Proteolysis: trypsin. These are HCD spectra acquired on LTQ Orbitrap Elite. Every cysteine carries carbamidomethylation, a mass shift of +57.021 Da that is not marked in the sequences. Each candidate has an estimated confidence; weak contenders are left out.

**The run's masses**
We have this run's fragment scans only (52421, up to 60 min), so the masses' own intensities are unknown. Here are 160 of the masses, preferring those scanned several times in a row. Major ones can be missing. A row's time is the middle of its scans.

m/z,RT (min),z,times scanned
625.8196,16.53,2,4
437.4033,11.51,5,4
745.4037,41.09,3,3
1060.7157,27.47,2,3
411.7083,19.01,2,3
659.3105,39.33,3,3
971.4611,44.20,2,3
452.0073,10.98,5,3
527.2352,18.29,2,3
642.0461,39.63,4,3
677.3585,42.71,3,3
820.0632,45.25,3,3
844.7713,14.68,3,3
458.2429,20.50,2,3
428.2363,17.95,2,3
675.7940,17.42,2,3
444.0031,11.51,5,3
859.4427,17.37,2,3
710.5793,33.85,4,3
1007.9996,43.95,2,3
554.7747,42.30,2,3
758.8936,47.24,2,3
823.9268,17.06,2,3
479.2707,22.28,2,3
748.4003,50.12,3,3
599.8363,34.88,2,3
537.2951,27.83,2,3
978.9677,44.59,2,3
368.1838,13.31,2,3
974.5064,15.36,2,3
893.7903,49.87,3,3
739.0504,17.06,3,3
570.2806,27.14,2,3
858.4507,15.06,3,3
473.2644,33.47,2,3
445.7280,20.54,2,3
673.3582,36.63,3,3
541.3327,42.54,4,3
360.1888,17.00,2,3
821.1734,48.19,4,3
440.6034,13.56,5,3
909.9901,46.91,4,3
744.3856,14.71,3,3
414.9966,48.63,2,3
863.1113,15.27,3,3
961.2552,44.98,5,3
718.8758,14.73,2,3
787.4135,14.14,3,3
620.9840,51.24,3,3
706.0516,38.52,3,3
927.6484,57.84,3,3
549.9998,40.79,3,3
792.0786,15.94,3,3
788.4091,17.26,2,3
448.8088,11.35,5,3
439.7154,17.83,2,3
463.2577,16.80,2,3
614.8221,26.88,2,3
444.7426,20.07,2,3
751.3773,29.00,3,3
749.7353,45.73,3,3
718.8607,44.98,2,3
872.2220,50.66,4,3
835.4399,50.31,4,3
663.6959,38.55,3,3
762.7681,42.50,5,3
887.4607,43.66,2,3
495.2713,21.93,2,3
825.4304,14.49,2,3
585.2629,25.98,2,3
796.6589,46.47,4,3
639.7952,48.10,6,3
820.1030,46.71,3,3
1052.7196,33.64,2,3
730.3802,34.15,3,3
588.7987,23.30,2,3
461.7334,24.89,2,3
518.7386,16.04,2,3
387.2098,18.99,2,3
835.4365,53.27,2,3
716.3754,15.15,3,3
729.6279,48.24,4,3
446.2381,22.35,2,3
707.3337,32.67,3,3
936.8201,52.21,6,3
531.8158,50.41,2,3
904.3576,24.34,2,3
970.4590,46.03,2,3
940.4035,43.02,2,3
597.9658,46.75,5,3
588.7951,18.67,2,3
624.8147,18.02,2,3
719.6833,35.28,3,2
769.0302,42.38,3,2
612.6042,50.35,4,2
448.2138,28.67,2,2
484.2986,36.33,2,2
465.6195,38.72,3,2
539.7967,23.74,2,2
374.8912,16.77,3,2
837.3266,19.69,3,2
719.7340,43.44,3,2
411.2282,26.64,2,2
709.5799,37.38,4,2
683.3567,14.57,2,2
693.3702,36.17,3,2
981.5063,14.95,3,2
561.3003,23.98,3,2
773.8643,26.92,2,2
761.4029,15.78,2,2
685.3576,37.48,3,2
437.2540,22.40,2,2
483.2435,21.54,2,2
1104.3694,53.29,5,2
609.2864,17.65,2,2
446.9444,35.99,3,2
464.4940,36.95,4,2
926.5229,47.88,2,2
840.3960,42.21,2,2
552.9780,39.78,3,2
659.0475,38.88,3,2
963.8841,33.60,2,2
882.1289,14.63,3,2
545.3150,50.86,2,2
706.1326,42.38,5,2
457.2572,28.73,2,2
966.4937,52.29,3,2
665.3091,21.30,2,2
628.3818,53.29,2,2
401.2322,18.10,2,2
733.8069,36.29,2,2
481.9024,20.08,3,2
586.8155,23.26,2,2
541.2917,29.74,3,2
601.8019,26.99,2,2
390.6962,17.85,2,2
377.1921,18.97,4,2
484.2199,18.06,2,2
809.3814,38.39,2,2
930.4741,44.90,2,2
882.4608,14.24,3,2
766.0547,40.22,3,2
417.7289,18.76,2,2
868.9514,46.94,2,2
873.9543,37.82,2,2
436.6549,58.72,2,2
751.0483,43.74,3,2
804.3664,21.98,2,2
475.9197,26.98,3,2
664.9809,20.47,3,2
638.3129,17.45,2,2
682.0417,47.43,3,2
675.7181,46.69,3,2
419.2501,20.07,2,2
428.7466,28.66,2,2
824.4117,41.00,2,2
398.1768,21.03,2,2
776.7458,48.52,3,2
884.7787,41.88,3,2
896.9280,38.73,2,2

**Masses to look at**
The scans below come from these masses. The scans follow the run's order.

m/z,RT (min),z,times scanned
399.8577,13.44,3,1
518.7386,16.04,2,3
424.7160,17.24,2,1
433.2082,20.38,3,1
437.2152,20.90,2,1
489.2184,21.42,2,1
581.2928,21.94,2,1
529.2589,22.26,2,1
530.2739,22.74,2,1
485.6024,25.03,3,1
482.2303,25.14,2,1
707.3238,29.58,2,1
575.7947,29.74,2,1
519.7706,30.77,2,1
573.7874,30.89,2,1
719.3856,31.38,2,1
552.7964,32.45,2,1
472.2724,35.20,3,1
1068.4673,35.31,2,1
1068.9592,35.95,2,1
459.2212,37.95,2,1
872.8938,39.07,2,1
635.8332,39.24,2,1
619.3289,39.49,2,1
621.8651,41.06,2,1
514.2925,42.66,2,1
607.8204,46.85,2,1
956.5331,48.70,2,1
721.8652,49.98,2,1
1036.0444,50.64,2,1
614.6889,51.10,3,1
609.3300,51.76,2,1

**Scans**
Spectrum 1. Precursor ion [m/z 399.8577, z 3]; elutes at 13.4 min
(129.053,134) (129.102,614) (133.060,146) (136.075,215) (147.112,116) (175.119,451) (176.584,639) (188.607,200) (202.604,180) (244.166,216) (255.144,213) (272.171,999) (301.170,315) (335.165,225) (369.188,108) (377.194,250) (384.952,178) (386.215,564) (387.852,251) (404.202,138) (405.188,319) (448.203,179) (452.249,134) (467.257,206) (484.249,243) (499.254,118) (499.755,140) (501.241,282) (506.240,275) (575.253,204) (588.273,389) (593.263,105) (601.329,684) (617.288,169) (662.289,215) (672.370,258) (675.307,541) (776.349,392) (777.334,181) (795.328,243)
Possible sequences:
- QGVHTSSDNPR - firm
Fragment matches: 175.119 is y1 | 272.171 is y2 | 386.215 is y3 | 501.241 is y4 | 588.273 is y5 | 675.307 is y6 | 776.349 is y7 | 255.144 is y2-NH3 | 369.188 is y3-NH3 | 448.203 is y8-H2O++ | 404.202 is b4-H2O | 405.188 is b4-NH3 | 202.604 is b4-H2O++ | 506.240 is b5-NH3 | 593.263 is b6-NH3 | 795.328 is b8-NH3

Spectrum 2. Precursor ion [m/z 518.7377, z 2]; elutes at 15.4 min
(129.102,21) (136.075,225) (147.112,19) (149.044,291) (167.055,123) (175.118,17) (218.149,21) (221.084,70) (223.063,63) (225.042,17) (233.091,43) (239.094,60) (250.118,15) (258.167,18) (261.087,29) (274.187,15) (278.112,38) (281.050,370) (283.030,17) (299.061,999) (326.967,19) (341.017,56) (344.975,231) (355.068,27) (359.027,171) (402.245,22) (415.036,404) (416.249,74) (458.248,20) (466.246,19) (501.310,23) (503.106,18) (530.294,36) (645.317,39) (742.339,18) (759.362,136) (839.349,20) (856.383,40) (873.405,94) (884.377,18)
Possible sequences:
- YNNDNPTAK - firm
Fragment matches: 147.112 is y1 | 218.149 is y2 | 416.249 is y4 | 530.294 is y5 | 645.317 is y6 | 759.362 is y7 | 873.405 is y8 | 278.112 is b2 | 129.102 is y1-H2O | 742.339 is y7-NH3 | 856.383 is y8-NH3 | 261.087 is b2-NH3 | 250.118 is a2 | 136.075 is Y immonium

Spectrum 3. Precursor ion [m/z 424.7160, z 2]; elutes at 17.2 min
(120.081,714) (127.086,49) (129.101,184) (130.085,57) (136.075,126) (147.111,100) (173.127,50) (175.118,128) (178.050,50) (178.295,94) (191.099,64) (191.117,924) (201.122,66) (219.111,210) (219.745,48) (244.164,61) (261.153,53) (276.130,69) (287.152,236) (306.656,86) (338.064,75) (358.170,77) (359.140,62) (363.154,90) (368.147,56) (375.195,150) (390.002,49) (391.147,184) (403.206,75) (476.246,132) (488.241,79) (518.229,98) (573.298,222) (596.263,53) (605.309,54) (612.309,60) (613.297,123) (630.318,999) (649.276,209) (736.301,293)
Possible sequences:
- AFGPTNNK - firm
Fragment matches: 147.111 is y1 | 261.153 is y2 | 375.195 is y3 | 476.246 is y4 | 573.298 is y5 | 287.152 is y5++ | 630.318 is y6 | 219.111 is b2 | 276.130 is b3 | 129.101 is y1-H2O | 130.085 is y1-NH3 | 358.170 is y3-NH3 | 612.309 is y6-H2O | 613.297 is y6-NH3 | 306.656 is y6-H2O++ | 191.117 is a2 | 120.081 is F immonium

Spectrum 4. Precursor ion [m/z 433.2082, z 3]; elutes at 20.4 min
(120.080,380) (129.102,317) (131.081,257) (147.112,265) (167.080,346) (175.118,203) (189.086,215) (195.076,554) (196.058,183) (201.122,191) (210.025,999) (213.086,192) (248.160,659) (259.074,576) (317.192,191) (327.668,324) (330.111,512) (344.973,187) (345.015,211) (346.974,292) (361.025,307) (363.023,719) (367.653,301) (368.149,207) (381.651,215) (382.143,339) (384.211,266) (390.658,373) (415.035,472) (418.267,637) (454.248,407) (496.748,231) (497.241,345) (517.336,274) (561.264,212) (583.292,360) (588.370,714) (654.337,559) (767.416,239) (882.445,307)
Possible sequences:
- ASEQDLAEHAAR - firm
Fragment matches: 175.118 is y1 | 317.192 is y3 | 454.248 is y4 | 583.292 is y5 | 654.337 is y6 | 327.668 is y6++ | 767.416 is y7 | 384.211 is y7++ | 882.445 is y8 | 496.748 is y9-H2O++ | 497.241 is y9-NH3++ | 561.264 is y10-H2O++ | 131.081 is a2

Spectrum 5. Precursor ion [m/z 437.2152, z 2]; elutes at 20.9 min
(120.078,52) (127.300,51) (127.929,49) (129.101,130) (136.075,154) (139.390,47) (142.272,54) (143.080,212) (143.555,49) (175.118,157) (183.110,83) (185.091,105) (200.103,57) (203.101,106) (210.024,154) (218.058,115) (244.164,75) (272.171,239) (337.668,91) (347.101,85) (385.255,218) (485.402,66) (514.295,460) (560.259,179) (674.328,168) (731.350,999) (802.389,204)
Possible sequences:
- AAGCELPR - firm
Fragment matches: 175.118 is y1 | 272.171 is y2 | 385.255 is y3 | 514.295 is y4 | 674.328 is y5 | 337.668 is y5++ | 731.350 is y6 | 802.389 is y7 | 143.080 is b2 | 200.103 is b3 | 218.058 is int. GC | 347.101 is int. GCE

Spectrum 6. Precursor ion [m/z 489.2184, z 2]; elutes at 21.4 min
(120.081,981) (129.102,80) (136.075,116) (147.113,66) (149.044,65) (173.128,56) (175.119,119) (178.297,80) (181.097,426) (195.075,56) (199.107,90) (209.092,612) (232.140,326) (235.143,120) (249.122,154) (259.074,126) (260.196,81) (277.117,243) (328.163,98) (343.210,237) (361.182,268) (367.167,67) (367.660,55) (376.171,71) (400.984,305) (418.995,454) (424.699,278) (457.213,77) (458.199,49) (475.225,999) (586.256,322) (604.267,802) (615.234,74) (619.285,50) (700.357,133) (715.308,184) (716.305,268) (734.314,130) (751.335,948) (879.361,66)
Possible sequences:
- EPFENEGR - firm
Fragment matches: 175.119 is y1 | 232.140 is y2 | 361.182 is y3 | 475.225 is y4 | 604.267 is y5 | 751.335 is y6 | 376.171 is y6++ | 424.699 is y7++ | 457.213 is y4-H2O | 458.199 is y4-NH3 | 586.256 is y5-H2O | 734.314 is y6-NH3 | 367.167 is y6-H2O++ | 367.660 is y6-NH3++ | 209.092 is b2-H2O | 199.107 is a2 | 249.122 is int. FE-CO | 277.117 is int. FE | 120.081 is F immonium

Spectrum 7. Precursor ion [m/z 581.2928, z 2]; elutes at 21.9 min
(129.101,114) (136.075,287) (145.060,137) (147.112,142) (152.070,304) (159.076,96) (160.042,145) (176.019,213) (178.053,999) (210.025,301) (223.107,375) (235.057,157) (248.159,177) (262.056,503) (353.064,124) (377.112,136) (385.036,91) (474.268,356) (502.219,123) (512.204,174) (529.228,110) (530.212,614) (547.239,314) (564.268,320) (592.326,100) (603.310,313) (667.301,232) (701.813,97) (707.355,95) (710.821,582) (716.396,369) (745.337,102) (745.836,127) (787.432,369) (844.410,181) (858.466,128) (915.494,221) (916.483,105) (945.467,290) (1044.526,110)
Possible sequences:
- TGSGAALEPTTR picked at isotope +1 - good
Fragment matches: 474.268 is y4 | 603.310 is y5 | 716.396 is y6 | 787.432 is y7 | 858.466 is y8 | 915.494 is y9 | 159.076 is b2

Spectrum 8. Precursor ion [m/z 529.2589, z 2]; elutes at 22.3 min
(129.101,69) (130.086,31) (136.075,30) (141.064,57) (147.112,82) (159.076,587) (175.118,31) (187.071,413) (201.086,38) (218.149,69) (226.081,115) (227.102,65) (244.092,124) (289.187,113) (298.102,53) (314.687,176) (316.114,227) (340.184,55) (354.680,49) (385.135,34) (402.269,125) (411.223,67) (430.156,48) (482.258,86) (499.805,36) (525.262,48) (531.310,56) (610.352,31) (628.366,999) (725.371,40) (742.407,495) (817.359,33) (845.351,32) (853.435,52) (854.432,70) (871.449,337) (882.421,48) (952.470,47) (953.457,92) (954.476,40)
Possible sequences:
- DAENPELAAK - firm
Fragment matches: 147.112 is y1 | 218.149 is y2 | 289.187 is y3 | 402.269 is y4 | 531.310 is y5 | 628.366 is y6 | 314.687 is y6++ | 742.407 is y7 | 871.449 is y8 | 187.071 is b2 | 316.114 is b3 | 430.156 is b4 | 129.101 is y1-H2O | 130.086 is y1-NH3 | 610.352 is y6-H2O | 853.435 is y8-H2O | 854.432 is y8-NH3 | 298.102 is b3-H2O | 159.076 is a2 | 201.086 is int. AE | 226.081 is int. EN-H2O | 227.102 is int. PE | 244.092 is int. EN | 340.184 is int. PEL | 411.223 is int. PELA | 482.258 is int. PELAA

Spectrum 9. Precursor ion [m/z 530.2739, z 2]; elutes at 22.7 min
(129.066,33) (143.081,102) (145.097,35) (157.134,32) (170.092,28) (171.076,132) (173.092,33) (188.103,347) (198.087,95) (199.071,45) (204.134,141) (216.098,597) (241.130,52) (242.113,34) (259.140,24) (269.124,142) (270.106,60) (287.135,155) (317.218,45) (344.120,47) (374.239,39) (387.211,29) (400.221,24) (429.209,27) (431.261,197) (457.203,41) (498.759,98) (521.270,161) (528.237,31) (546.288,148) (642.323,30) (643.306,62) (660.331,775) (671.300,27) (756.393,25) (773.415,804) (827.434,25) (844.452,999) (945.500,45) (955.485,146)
Possible sequences:
- NTAINDGGIGK - firm
Fragment matches: 204.134 is y2 | 317.218 is y3 | 374.239 is y4 | 431.261 is y5 | 546.288 is y6 | 660.331 is y7 | 773.415 is y8 | 387.211 is y8++ | 844.452 is y9 | 945.500 is y10 | 216.098 is b2 | 287.135 is b3 | 400.221 is b4 | 642.323 is y7-H2O | 643.306 is y7-NH3 | 756.393 is y8-NH3 | 827.434 is y9-NH3 | 198.087 is b2-H2O | 199.071 is b2-NH3 | 269.124 is b3-H2O | 270.106 is b3-NH3 | 188.103 is a2 | 259.140 is a3 | 521.270 is precursor-H2O++ | 145.097 is int. TA-CO | 173.092 is int. TA | 344.120 is int. NDGG

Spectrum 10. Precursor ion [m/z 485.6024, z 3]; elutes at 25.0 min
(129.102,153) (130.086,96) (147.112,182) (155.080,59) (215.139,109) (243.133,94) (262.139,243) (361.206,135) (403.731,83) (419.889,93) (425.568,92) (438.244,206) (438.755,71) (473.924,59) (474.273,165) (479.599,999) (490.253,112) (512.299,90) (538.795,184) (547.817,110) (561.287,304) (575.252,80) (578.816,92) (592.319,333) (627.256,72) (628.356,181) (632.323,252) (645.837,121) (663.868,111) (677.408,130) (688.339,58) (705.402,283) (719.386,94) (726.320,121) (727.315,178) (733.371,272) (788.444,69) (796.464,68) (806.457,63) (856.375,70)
Possible sequences:
- QAVRPGITAAEVDK - firm
Fragment matches: 147.112 is y1 | 262.139 is y2 | 361.206 is y3 | 490.253 is y4 | 561.287 is y5 | 632.323 is y6 | 733.371 is y7 | 578.816 is y11++ | 628.356 is y12++ | 663.868 is y13++ | 129.102 is y1-H2O | 130.086 is y1-NH3 | 438.244 is b4-NH3 | 592.319 is b6-NH3 | 705.402 is b7-NH3 | 806.457 is b8-NH3 | 403.731 is b8-NH3++ | 438.755 is b9-H2O++ | 474.273 is b10-H2O++ | 538.795 is b11-H2O++ | 645.837 is b13-H2O++ | 479.599 is precursor-H2O+++ | 155.080 is int. PG | 215.139 is int. IT

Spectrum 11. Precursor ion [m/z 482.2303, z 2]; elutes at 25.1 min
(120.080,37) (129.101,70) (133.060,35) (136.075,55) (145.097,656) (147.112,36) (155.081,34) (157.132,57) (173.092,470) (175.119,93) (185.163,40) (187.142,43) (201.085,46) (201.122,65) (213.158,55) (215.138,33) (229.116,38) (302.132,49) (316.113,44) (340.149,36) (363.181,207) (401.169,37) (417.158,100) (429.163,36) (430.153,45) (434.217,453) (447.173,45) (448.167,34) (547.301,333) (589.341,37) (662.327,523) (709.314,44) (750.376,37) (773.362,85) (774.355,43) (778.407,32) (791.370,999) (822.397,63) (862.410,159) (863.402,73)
Possible sequences:
- TAEDIAGMR - firm
Fragment matches: 175.119 is y1 | 363.181 is y3 | 434.217 is y4 | 547.301 is y5 | 662.327 is y6 | 791.370 is y7 | 862.410 is y8 | 173.092 is b2 | 302.132 is b3 | 417.158 is b4 | 773.362 is y7-H2O | 155.081 is b2-H2O | 145.097 is a2 | 201.085 is int. AE | 201.122 is int. DI-CO | 229.116 is int. DI | 316.113 is int. AED

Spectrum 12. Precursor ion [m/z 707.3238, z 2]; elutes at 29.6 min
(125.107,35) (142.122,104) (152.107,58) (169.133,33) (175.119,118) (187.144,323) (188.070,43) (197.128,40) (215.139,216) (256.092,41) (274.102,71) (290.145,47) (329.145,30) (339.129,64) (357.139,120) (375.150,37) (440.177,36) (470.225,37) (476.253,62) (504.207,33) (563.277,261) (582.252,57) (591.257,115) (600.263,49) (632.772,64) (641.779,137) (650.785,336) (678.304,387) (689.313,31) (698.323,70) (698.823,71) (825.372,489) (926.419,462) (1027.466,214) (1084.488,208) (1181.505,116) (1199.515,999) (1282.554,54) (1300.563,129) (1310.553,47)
Possible sequences:
- LTN[+0.9840]GTTFDSSVDR - firm
Fragment matches: 175.119 is y1 | 290.145 is y2 | 563.277 is y5 | 678.304 is y6 | 825.372 is y7 | 926.419 is y8 | 1027.466 is y9 | 1084.488 is y10 | 1199.515 is y11 | 600.263 is y11++ | 1300.563 is y12 | 650.785 is y12++ | 215.139 is b2 | 1181.505 is y11-H2O | 591.257 is y11-H2O++ | 1282.554 is y12-H2O | 641.779 is y12-H2O++ | 197.128 is b2-H2O | 470.225 is b5-H2O | 187.144 is a2 | 698.323 is precursor-H2O++ | 256.092 is int. TN[+0.9840]G-H2O | 274.102 is int. TN[+0.9840]G | 375.150 is int. TN[+0.9840]GT | 698.823 is precursor-H2O++ iso1

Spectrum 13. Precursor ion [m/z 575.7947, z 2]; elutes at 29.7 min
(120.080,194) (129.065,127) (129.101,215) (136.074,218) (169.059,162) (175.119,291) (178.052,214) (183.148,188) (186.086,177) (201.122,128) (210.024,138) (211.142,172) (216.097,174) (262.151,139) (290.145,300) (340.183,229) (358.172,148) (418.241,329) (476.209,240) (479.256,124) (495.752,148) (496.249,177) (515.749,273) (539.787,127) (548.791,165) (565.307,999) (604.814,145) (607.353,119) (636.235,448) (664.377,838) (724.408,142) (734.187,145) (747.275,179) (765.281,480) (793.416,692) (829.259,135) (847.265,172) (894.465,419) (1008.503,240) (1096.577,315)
Possible sequences:
- AANTEVFGVSR - firm
Fragment matches: 175.119 is y1 | 262.151 is y2 | 418.241 is y4 | 565.307 is y5 | 664.377 is y6 | 793.416 is y7 | 894.465 is y8 | 1008.503 is y9 | 358.172 is b4 | 495.752 is y9-H2O++ | 496.249 is y9-NH3++ | 186.086 is int. AN | 216.097 is int. NT | 120.080 is F immonium

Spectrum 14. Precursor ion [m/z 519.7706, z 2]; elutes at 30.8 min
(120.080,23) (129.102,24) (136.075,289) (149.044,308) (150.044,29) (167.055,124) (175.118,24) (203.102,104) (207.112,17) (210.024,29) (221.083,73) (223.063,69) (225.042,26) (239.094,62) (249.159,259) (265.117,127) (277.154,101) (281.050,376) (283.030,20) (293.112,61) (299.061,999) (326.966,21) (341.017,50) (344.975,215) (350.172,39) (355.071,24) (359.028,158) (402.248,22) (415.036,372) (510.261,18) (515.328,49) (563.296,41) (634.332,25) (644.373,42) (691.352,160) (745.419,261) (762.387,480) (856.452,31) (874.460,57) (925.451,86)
Possible sequences:
- LYAGATWTR - firm
Fragment matches: 175.118 is y1 | 563.296 is y4 | 634.332 is y5 | 691.352 is y6 | 762.387 is y7 | 925.451 is y8 | 277.154 is b2 | 249.159 is a2 | 136.075 is Y immonium
Looks chimeric with: YETELNLR [z=2] - 293.112 is b2 | 402.248 is y3 | 515.328 is y4 | 644.373 is y5 | 745.419 is y6 | 874.460 is y7

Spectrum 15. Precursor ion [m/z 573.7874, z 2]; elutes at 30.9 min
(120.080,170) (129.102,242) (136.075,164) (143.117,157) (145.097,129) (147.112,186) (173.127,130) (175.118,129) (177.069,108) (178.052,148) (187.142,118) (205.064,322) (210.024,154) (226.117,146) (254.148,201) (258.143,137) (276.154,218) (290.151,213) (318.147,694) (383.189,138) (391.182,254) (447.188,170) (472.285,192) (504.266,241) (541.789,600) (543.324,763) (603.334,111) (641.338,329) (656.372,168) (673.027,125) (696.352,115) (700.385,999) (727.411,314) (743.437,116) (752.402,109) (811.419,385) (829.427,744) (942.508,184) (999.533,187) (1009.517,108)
Possible sequences:
- M[+15.9949]GIEPVIDEK - firm
Fragment matches: 147.112 is y1 | 276.154 is y2 | 391.182 is y3 | 504.266 is y4 | 603.334 is y5 | 700.385 is y6 | 829.427 is y7 | 942.508 is y8 | 999.533 is y9 | 205.064 is b2 | 318.147 is b3 | 447.188 is b4 | 129.102 is y1-H2O | 258.143 is y2-H2O | 811.419 is y7-H2O | 254.148 is b3-CH4SO | 383.189 is b4-CH4SO | 177.069 is a2 | 290.151 is a3 | 541.789 is precursor-CH4SO++

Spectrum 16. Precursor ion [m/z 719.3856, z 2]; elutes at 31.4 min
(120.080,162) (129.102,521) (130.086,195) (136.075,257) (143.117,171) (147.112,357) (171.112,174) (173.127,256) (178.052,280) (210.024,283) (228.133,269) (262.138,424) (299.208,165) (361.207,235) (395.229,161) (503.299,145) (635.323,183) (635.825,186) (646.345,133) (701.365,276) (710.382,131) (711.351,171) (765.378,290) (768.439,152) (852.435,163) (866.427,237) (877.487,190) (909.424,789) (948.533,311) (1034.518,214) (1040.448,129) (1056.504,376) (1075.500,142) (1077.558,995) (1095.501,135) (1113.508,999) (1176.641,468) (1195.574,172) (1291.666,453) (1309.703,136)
Against scan 10, this peptide measures about 17.03 Da lighter. Shared peaks include scan 10's y1, y2 and y3.
Possible sequences:
- [-17.0265]-QAVRPGITAAEVDK - good
Fragment matches: 147.112 is y1 | 262.138 is y2 | 361.207 is y3 | 877.487 is b9 | 948.533 is b10 | 1077.558 is b11 | 1176.641 is b12 | 1291.666 is b13 | 646.345 is b13++ | 129.102 is y1-H2O | 130.086 is y1-NH3 | 1309.703 is y13-NH3 | 710.382 is precursor-H2O++

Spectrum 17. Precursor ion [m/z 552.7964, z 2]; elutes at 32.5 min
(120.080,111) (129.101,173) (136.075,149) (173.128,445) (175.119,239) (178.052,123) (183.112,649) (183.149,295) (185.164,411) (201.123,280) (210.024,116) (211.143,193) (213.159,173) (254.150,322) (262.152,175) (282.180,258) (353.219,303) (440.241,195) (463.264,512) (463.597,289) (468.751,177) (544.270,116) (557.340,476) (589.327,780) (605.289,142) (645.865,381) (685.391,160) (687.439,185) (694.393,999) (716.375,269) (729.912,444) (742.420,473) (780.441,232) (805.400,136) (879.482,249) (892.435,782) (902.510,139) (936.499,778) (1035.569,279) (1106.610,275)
Possible sequences:
- VLSSIDIDSR - firm
Fragment matches: 175.119 is y1 | 262.152 is y2 | 605.289 is y5 | 805.400 is y7 | 892.435 is y8 | 213.159 is b2 | 282.180 is b3-H2O | 185.164 is a2

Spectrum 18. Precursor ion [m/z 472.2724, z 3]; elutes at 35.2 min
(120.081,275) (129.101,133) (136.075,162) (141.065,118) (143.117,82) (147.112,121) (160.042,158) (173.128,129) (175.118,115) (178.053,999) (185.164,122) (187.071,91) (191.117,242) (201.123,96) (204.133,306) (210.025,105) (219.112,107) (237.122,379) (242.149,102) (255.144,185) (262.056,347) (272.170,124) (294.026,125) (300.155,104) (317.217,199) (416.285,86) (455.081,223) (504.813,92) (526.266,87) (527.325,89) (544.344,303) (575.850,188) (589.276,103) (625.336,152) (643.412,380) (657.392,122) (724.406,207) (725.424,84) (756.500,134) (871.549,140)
Possible sequences:
- TYAAHGATVLLLGK - firm
Fragment matches: 147.112 is y1 | 204.133 is y2 | 317.217 is y3 | 871.549 is y9 | 504.813 is y10++ | 575.850 is y12++ | 657.392 is y13++ | 129.101 is y1-H2O | 237.122 is a2 | 136.075 is Y immonium

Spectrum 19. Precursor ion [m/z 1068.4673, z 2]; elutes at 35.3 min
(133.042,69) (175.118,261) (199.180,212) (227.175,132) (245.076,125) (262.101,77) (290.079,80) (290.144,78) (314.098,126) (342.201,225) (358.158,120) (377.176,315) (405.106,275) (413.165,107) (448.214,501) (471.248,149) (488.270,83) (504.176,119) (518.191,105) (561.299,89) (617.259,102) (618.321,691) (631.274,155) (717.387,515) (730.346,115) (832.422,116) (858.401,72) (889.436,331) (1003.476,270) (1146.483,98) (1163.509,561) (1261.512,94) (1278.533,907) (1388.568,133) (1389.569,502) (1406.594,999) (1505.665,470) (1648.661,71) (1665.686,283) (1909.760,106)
Possible sequences:
- LLDECVQDCNGDVGLASDR - firm
Fragment matches: 175.118 is y1 | 290.144 is y2 | 377.176 is y3 | 448.214 is y4 | 561.299 is y5 | 618.321 is y6 | 717.387 is y7 | 889.436 is y9 | 1003.476 is y10 | 1163.509 is y11 | 1278.533 is y12 | 1406.594 is y13 | 1505.665 is y14 | 1665.686 is y15 | 1909.760 is y17 | 227.175 is b2 | 342.201 is b3 | 471.248 is b4 | 631.274 is b5 | 730.346 is b6 | 858.401 is b7 | 1146.483 is y11-NH3 | 1261.512 is y12-NH3 | 1389.569 is y13-NH3 | 1648.661 is y15-NH3 | 199.180 is a2 | 245.076 is int. DE | 290.079 is int. EC | 358.158 is int. LDE | 405.106 is int. DEC | 504.176 is int. DECV | 518.191 is int. LDEC | 133.042 is C(cam) immonium

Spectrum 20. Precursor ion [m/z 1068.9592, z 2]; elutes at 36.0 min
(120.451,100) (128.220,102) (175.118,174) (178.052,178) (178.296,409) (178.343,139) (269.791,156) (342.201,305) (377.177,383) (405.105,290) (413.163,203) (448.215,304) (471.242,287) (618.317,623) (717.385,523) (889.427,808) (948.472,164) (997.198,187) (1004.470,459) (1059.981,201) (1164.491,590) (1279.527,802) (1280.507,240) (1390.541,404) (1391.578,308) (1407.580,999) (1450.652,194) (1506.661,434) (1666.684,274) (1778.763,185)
Compared with scan 19, the neutral mass is about 0.98 Da heavier. Shared peaks include that scan's b3, b4, y1, y3, y4, y6, y7 and y9. Shifted by that mass: scan 19's y10 to 1004.470, y11 to 1164.491, y12 to 1279.527, y13 to 1407.580, y14 to 1506.661.
Possible sequences:
- LLDECVQDCN[+0.9840]GDVGLASDR - firm
Fragment matches: 175.118 is y1 | 377.177 is y3 | 448.215 is y4 | 618.317 is y6 | 717.385 is y7 | 889.427 is y9 | 1004.470 is y10 | 1164.491 is y11 | 1279.527 is y12 | 1407.580 is y13 | 1506.661 is y14 | 1666.684 is y15 | 342.201 is b3 | 471.242 is b4 | 1390.541 is y13-NH3 | 405.105 is int. DEC

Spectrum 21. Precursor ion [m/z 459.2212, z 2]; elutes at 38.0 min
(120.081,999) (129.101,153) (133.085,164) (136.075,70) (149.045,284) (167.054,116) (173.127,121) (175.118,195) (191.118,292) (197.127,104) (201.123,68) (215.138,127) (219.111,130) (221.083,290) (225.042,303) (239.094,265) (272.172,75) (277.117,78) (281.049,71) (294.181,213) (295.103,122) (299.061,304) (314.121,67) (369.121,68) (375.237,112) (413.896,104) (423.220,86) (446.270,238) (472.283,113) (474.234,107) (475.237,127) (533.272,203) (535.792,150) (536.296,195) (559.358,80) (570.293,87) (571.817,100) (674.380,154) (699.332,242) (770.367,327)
Possible sequences:
- FAEFEFK - firm
Fragment matches: 294.181 is y2 | 423.220 is y3 | 570.293 is y4 | 699.332 is y5 | 770.367 is y6 | 219.111 is b2 | 129.101 is y1-H2O | 191.118 is a2 | 120.081 is F immonium

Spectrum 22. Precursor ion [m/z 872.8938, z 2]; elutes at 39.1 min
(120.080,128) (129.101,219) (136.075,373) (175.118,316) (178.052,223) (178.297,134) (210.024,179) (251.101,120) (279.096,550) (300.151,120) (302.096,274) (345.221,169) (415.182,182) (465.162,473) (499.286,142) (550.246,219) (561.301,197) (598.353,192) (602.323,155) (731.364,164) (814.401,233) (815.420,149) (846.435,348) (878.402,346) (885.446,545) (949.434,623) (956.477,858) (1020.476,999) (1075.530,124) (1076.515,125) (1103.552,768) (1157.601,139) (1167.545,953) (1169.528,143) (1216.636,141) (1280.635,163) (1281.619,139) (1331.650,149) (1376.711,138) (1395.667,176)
Possible sequences:
- YDADLFAAM[+15.9949]EQEAVR - firm
Fragment matches: 175.118 is y1 | 345.221 is y3 | 602.323 is y5 | 731.364 is y6 | 878.402 is y7 | 949.434 is y8 | 1020.476 is y9 | 1167.545 is y10 | 1280.635 is y11 | 1395.667 is y12 | 279.096 is b2 | 465.162 is b4 | 814.401 is y7-CH4SO | 956.477 is y9-CH4SO | 1103.552 is y10-CH4SO | 1216.636 is y11-CH4SO | 1331.650 is y12-CH4SO | 251.101 is a2 | 302.096 is int. DAD | 415.182 is int. DADL | 120.080 is F immonium | 136.075 is Y immonium

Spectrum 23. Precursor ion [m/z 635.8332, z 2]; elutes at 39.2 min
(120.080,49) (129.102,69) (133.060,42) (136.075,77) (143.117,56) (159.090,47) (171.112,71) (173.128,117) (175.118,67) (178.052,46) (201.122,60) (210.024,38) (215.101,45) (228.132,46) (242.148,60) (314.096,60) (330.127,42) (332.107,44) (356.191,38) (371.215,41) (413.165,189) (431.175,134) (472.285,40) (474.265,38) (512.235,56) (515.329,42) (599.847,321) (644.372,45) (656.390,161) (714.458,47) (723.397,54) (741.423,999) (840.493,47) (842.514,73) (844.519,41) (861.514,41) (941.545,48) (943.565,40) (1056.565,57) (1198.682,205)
Possible sequences:
- VDDTVPGILEGR - firm
Fragment matches: 175.118 is y1 | 474.265 is y4 | 644.372 is y6 | 741.423 is y7 | 371.215 is y7++ | 840.493 is y8 | 941.545 is y9 | 1056.565 is y10 | 215.101 is b2 | 330.127 is b3 | 431.175 is b4 | 413.165 is b4-H2O | 512.235 is b5-H2O | 143.117 is int. GI-CO | 171.112 is int. GI | 173.128 is int. TV-CO | 201.122 is int. TV | 314.096 is int. DDT-H2O | 332.107 is int. DDT

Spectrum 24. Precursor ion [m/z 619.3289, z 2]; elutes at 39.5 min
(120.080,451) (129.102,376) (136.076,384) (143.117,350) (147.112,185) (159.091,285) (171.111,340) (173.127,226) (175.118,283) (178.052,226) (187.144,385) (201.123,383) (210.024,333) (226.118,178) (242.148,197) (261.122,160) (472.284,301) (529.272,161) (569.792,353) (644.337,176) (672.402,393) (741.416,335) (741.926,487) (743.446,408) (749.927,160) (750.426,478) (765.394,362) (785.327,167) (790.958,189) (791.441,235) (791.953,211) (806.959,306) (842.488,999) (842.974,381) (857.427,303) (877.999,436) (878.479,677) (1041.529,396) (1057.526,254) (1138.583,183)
Possible sequences:
- VPYLQSEVFR - fair
Fragment matches: 175.118 is y1 | 765.394 is y6 | 878.479 is y7 | 1041.529 is y8 | 1138.583 is y9 | 569.792 is y9++ | 120.080 is F immonium | 136.076 is Y immonium

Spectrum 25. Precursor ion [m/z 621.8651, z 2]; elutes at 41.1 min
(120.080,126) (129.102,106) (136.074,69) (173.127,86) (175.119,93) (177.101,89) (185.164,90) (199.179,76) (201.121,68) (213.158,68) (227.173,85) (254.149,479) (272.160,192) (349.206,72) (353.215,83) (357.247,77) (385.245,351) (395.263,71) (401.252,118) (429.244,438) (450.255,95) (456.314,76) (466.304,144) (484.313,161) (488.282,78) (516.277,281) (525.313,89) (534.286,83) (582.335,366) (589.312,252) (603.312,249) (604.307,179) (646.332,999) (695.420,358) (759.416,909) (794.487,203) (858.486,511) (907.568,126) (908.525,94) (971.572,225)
Possible sequences:
- ASILVLGPM[+15.9949]VAR - firm
Fragment matches: 175.119 is y1 | 589.312 is y5 | 646.332 is y6 | 759.416 is y7 | 858.486 is y8 | 971.572 is y9 | 272.160 is b3 | 385.245 is b4 | 484.313 is b5 | 525.313 is y5-CH4SO | 582.335 is y6-CH4SO | 695.420 is y7-CH4SO | 794.487 is y8-CH4SO | 907.568 is y9-CH4SO | 254.149 is b3-H2O | 466.304 is b5-H2O | 357.247 is a4 | 456.314 is a5 | 173.127 is int. SI-CO | 185.164 is int. LV-CO | 199.179 is int. IL-CO | 201.121 is int. SI | 213.158 is int. LV | 227.173 is int. IL

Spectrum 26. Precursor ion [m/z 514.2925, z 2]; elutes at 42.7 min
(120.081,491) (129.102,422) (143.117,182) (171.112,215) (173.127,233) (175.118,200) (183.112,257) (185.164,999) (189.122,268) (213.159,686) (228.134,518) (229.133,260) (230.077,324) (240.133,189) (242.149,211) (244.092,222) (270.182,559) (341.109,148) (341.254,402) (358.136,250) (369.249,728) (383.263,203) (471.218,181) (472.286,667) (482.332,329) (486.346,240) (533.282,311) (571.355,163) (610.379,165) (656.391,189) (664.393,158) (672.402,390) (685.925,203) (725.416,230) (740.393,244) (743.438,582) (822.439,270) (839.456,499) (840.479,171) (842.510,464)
Possible sequences:
- VLGVIQDNLG - firm
Fragment matches: 189.122 is y2 | 213.159 is b2 | 270.182 is b3 | 369.249 is b4 | 482.332 is b5 | 725.416 is b7 | 839.456 is b8 | 171.112 is y2-H2O | 740.393 is y7-H2O | 822.439 is b8-NH3 | 185.164 is a2 | 341.254 is a4 | 358.136 is int. QDN | 383.263 is int. LGVI | 471.218 is int. IQDN

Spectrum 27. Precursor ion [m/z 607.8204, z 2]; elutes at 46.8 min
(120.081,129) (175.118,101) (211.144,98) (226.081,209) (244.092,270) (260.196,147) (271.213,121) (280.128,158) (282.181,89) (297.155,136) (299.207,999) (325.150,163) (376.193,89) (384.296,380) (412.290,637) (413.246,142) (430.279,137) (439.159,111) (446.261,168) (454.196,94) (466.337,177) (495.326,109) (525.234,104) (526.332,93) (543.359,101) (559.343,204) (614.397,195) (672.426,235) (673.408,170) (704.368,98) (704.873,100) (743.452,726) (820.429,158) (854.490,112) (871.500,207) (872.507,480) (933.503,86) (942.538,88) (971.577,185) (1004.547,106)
Possible sequences:
- DDLQEAIAALR - firm
Fragment matches: 175.118 is y1 | 430.279 is y4 | 543.359 is y5 | 614.397 is y6 | 743.452 is y7 | 871.500 is y8 | 413.246 is y4-NH3 | 526.332 is y5-NH3 | 454.196 is b4-H2O

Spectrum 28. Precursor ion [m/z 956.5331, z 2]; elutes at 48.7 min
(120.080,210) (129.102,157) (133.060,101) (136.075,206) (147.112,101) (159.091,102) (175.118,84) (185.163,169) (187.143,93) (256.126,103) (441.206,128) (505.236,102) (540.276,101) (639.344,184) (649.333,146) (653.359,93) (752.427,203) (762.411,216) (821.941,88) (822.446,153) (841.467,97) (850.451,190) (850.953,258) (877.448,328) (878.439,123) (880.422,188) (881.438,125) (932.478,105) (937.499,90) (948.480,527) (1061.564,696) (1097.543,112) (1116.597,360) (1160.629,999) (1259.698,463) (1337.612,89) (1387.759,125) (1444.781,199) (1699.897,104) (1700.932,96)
Possible sequences:
- LVGPTGQVVLADINGSMLK - firm
Fragment matches: 147.112 is y1 | 649.333 is y6 | 762.411 is y7 | 877.448 is y8 | 948.480 is y9 | 1061.564 is y10 | 1160.629 is y11 | 1259.698 is y12 | 1387.759 is y13 | 1444.781 is y14 | 821.941 is y16++ | 1699.897 is y17 | 850.451 is y17++ | 653.359 is b7 | 752.427 is b8 | 129.102 is y1-H2O | 185.163 is a2 | 256.126 is int. GPT | 822.446 is y16++ iso1 | 850.953 is y17++ iso1

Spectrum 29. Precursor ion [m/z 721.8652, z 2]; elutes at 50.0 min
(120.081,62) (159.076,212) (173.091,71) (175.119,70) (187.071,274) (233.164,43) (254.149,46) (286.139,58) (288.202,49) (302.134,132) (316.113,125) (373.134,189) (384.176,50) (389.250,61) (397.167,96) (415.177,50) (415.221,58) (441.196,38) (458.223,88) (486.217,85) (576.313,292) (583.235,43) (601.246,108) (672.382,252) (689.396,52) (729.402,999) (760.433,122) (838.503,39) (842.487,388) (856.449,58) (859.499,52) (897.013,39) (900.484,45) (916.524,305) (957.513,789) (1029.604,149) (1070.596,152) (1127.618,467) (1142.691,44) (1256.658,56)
Possible sequences:
- DAEGLDIGPWTLR - firm
Fragment matches: 175.119 is y1 | 288.202 is y2 | 389.250 is y3 | 672.382 is y5 | 729.402 is y6 | 842.487 is y7 | 957.513 is y8 | 1070.596 is y9 | 1127.618 is y10 | 1256.658 is y11 | 187.071 is b2 | 316.113 is b3 | 373.134 is b4 | 486.217 is b5 | 601.246 is b6 | 583.235 is b6-H2O | 159.076 is a2 | 458.223 is a5 | 286.139 is int. GLD

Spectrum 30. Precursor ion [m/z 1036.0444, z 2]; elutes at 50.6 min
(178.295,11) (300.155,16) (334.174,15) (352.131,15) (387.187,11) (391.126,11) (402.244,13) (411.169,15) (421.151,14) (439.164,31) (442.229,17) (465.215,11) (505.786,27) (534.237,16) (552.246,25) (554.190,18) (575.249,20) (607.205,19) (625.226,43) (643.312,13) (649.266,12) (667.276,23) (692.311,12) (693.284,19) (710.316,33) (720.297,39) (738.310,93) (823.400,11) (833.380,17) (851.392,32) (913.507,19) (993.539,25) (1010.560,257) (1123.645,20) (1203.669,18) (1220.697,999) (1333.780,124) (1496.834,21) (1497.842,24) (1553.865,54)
Possible sequences:
- IADSMGYIPLPPSVVEQVR - firm
Fragment matches: 402.244 is y3 | 913.507 is y8 | 1010.560 is y9 | 505.786 is y9++ | 1123.645 is y10 | 1220.697 is y11 | 1333.780 is y12 | 1496.834 is y13 | 1553.865 is y14 | 300.155 is b3 | 387.187 is b4 | 575.249 is b6 | 738.310 is b7 | 851.392 is b8 | 993.539 is y9-NH3 | 1203.669 is y11-NH3 | 720.297 is b7-H2O | 833.380 is b8-H2O | 710.316 is a7 | 823.400 is a8 | 334.174 is int. GYI | 352.131 is int. MGY | 391.126 is int. DSMG | 439.164 is int. SMGY | 465.215 is int. MGYI | 1497.842 is y13 iso1

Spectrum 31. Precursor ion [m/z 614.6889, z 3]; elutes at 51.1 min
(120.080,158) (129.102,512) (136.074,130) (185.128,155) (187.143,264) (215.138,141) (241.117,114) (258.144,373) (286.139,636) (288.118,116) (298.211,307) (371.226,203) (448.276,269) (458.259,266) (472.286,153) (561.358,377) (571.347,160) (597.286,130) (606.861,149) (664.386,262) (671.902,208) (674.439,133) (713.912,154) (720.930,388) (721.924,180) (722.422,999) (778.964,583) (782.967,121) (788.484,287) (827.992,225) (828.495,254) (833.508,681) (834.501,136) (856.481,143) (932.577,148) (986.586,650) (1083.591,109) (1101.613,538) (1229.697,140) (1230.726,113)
Possible sequences:
- N[+0.9840]GLITLKDPTNILSTIK - good
Fragment matches: 448.276 is y4 | 561.358 is y5 | 674.439 is y6 | 788.484 is y7 | 986.586 is y9 | 1101.613 is y10 | 1229.697 is y11 | 671.902 is y12++ | 722.422 is y13++ | 778.964 is y14++ | 286.139 is b3 | 371.226 is b7++ | 856.481 is b8 | 129.102 is y1-H2O | 1083.591 is y10-H2O | 713.912 is y13-NH3++ | 258.144 is a3 | 187.143 is int. IT-CO | 215.138 is int. IT | 458.259 is int. TLKD

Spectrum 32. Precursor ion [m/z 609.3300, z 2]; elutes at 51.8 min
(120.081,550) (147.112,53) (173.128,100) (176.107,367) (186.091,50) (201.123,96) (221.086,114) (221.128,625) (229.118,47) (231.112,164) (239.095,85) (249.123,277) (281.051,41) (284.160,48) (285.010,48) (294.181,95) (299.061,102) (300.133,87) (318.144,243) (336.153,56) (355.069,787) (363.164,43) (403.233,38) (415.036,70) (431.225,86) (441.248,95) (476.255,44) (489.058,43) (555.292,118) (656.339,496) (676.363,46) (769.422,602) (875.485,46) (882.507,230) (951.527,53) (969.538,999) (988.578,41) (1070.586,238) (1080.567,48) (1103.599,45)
Possible sequences:
- FTSLITNFFK - firm
Fragment matches: 147.112 is y1 | 294.181 is y2 | 441.248 is y3 | 555.292 is y4 | 656.339 is y5 | 769.422 is y6 | 882.507 is y7 | 969.538 is y8 | 1070.586 is y9 | 249.123 is b2 | 336.153 is b3 | 951.527 is y8-H2O | 231.112 is b2-H2O | 318.144 is b3-H2O | 431.225 is b4-H2O | 221.128 is a2 | 173.128 is int. SL-CO | 201.123 is int. SL | 363.164 is int. TNF | 120.081 is F immonium

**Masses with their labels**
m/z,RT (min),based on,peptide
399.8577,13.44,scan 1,QGVHTSSDNPR
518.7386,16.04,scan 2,YNNDNPTAK
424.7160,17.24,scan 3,AFGPTNNK
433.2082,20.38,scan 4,ASEQDLAEHAAR
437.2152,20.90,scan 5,AAGCELPR
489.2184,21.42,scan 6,EPFENEGR
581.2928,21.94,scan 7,TGSGAALEPTTR picked at isotope +1
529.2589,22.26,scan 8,DAENPELAAK
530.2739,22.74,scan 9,NTAINDGGIGK
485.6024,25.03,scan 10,QAVRPGITAAEVDK
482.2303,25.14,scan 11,TAEDIAGMR
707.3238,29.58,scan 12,LTN[+0.9840]GTTFDSSVDR
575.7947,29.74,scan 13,AANTEVFGVSR
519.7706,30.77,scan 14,LYAGATWTR
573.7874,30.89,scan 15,M[+15.9949]GIEPVIDEK
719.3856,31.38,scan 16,[-17.0265]-QAVRPGITAAEVDK
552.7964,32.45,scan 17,VLSSIDIDSR
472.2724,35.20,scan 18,TYAAHGATVLLLGK
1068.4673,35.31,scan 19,LLDECVQDCNGDVGLASDR
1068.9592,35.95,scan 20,LLDECVQDCN[+0.9840]GDVGLASDR
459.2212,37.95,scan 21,FAEFEFK
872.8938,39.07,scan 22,YDADLFAAM[+15.9949]EQEAVR
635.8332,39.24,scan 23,VDDTVPGILEGR
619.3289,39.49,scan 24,VPYLQSEVFR (uncertain)
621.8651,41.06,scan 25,ASILVLGPM[+15.9949]VAR
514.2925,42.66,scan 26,VLGVIQDNLG
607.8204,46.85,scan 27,DDLQEAIAALR
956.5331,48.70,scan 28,LVGPTGQVVLADINGSMLK
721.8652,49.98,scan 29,DAEGLDIGPWTLR
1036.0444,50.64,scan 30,IADSMGYIPLPPSVVEQVR
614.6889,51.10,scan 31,N[+0.9840]GLITLKDPTNILSTIK
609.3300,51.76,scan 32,FTSLITNFFK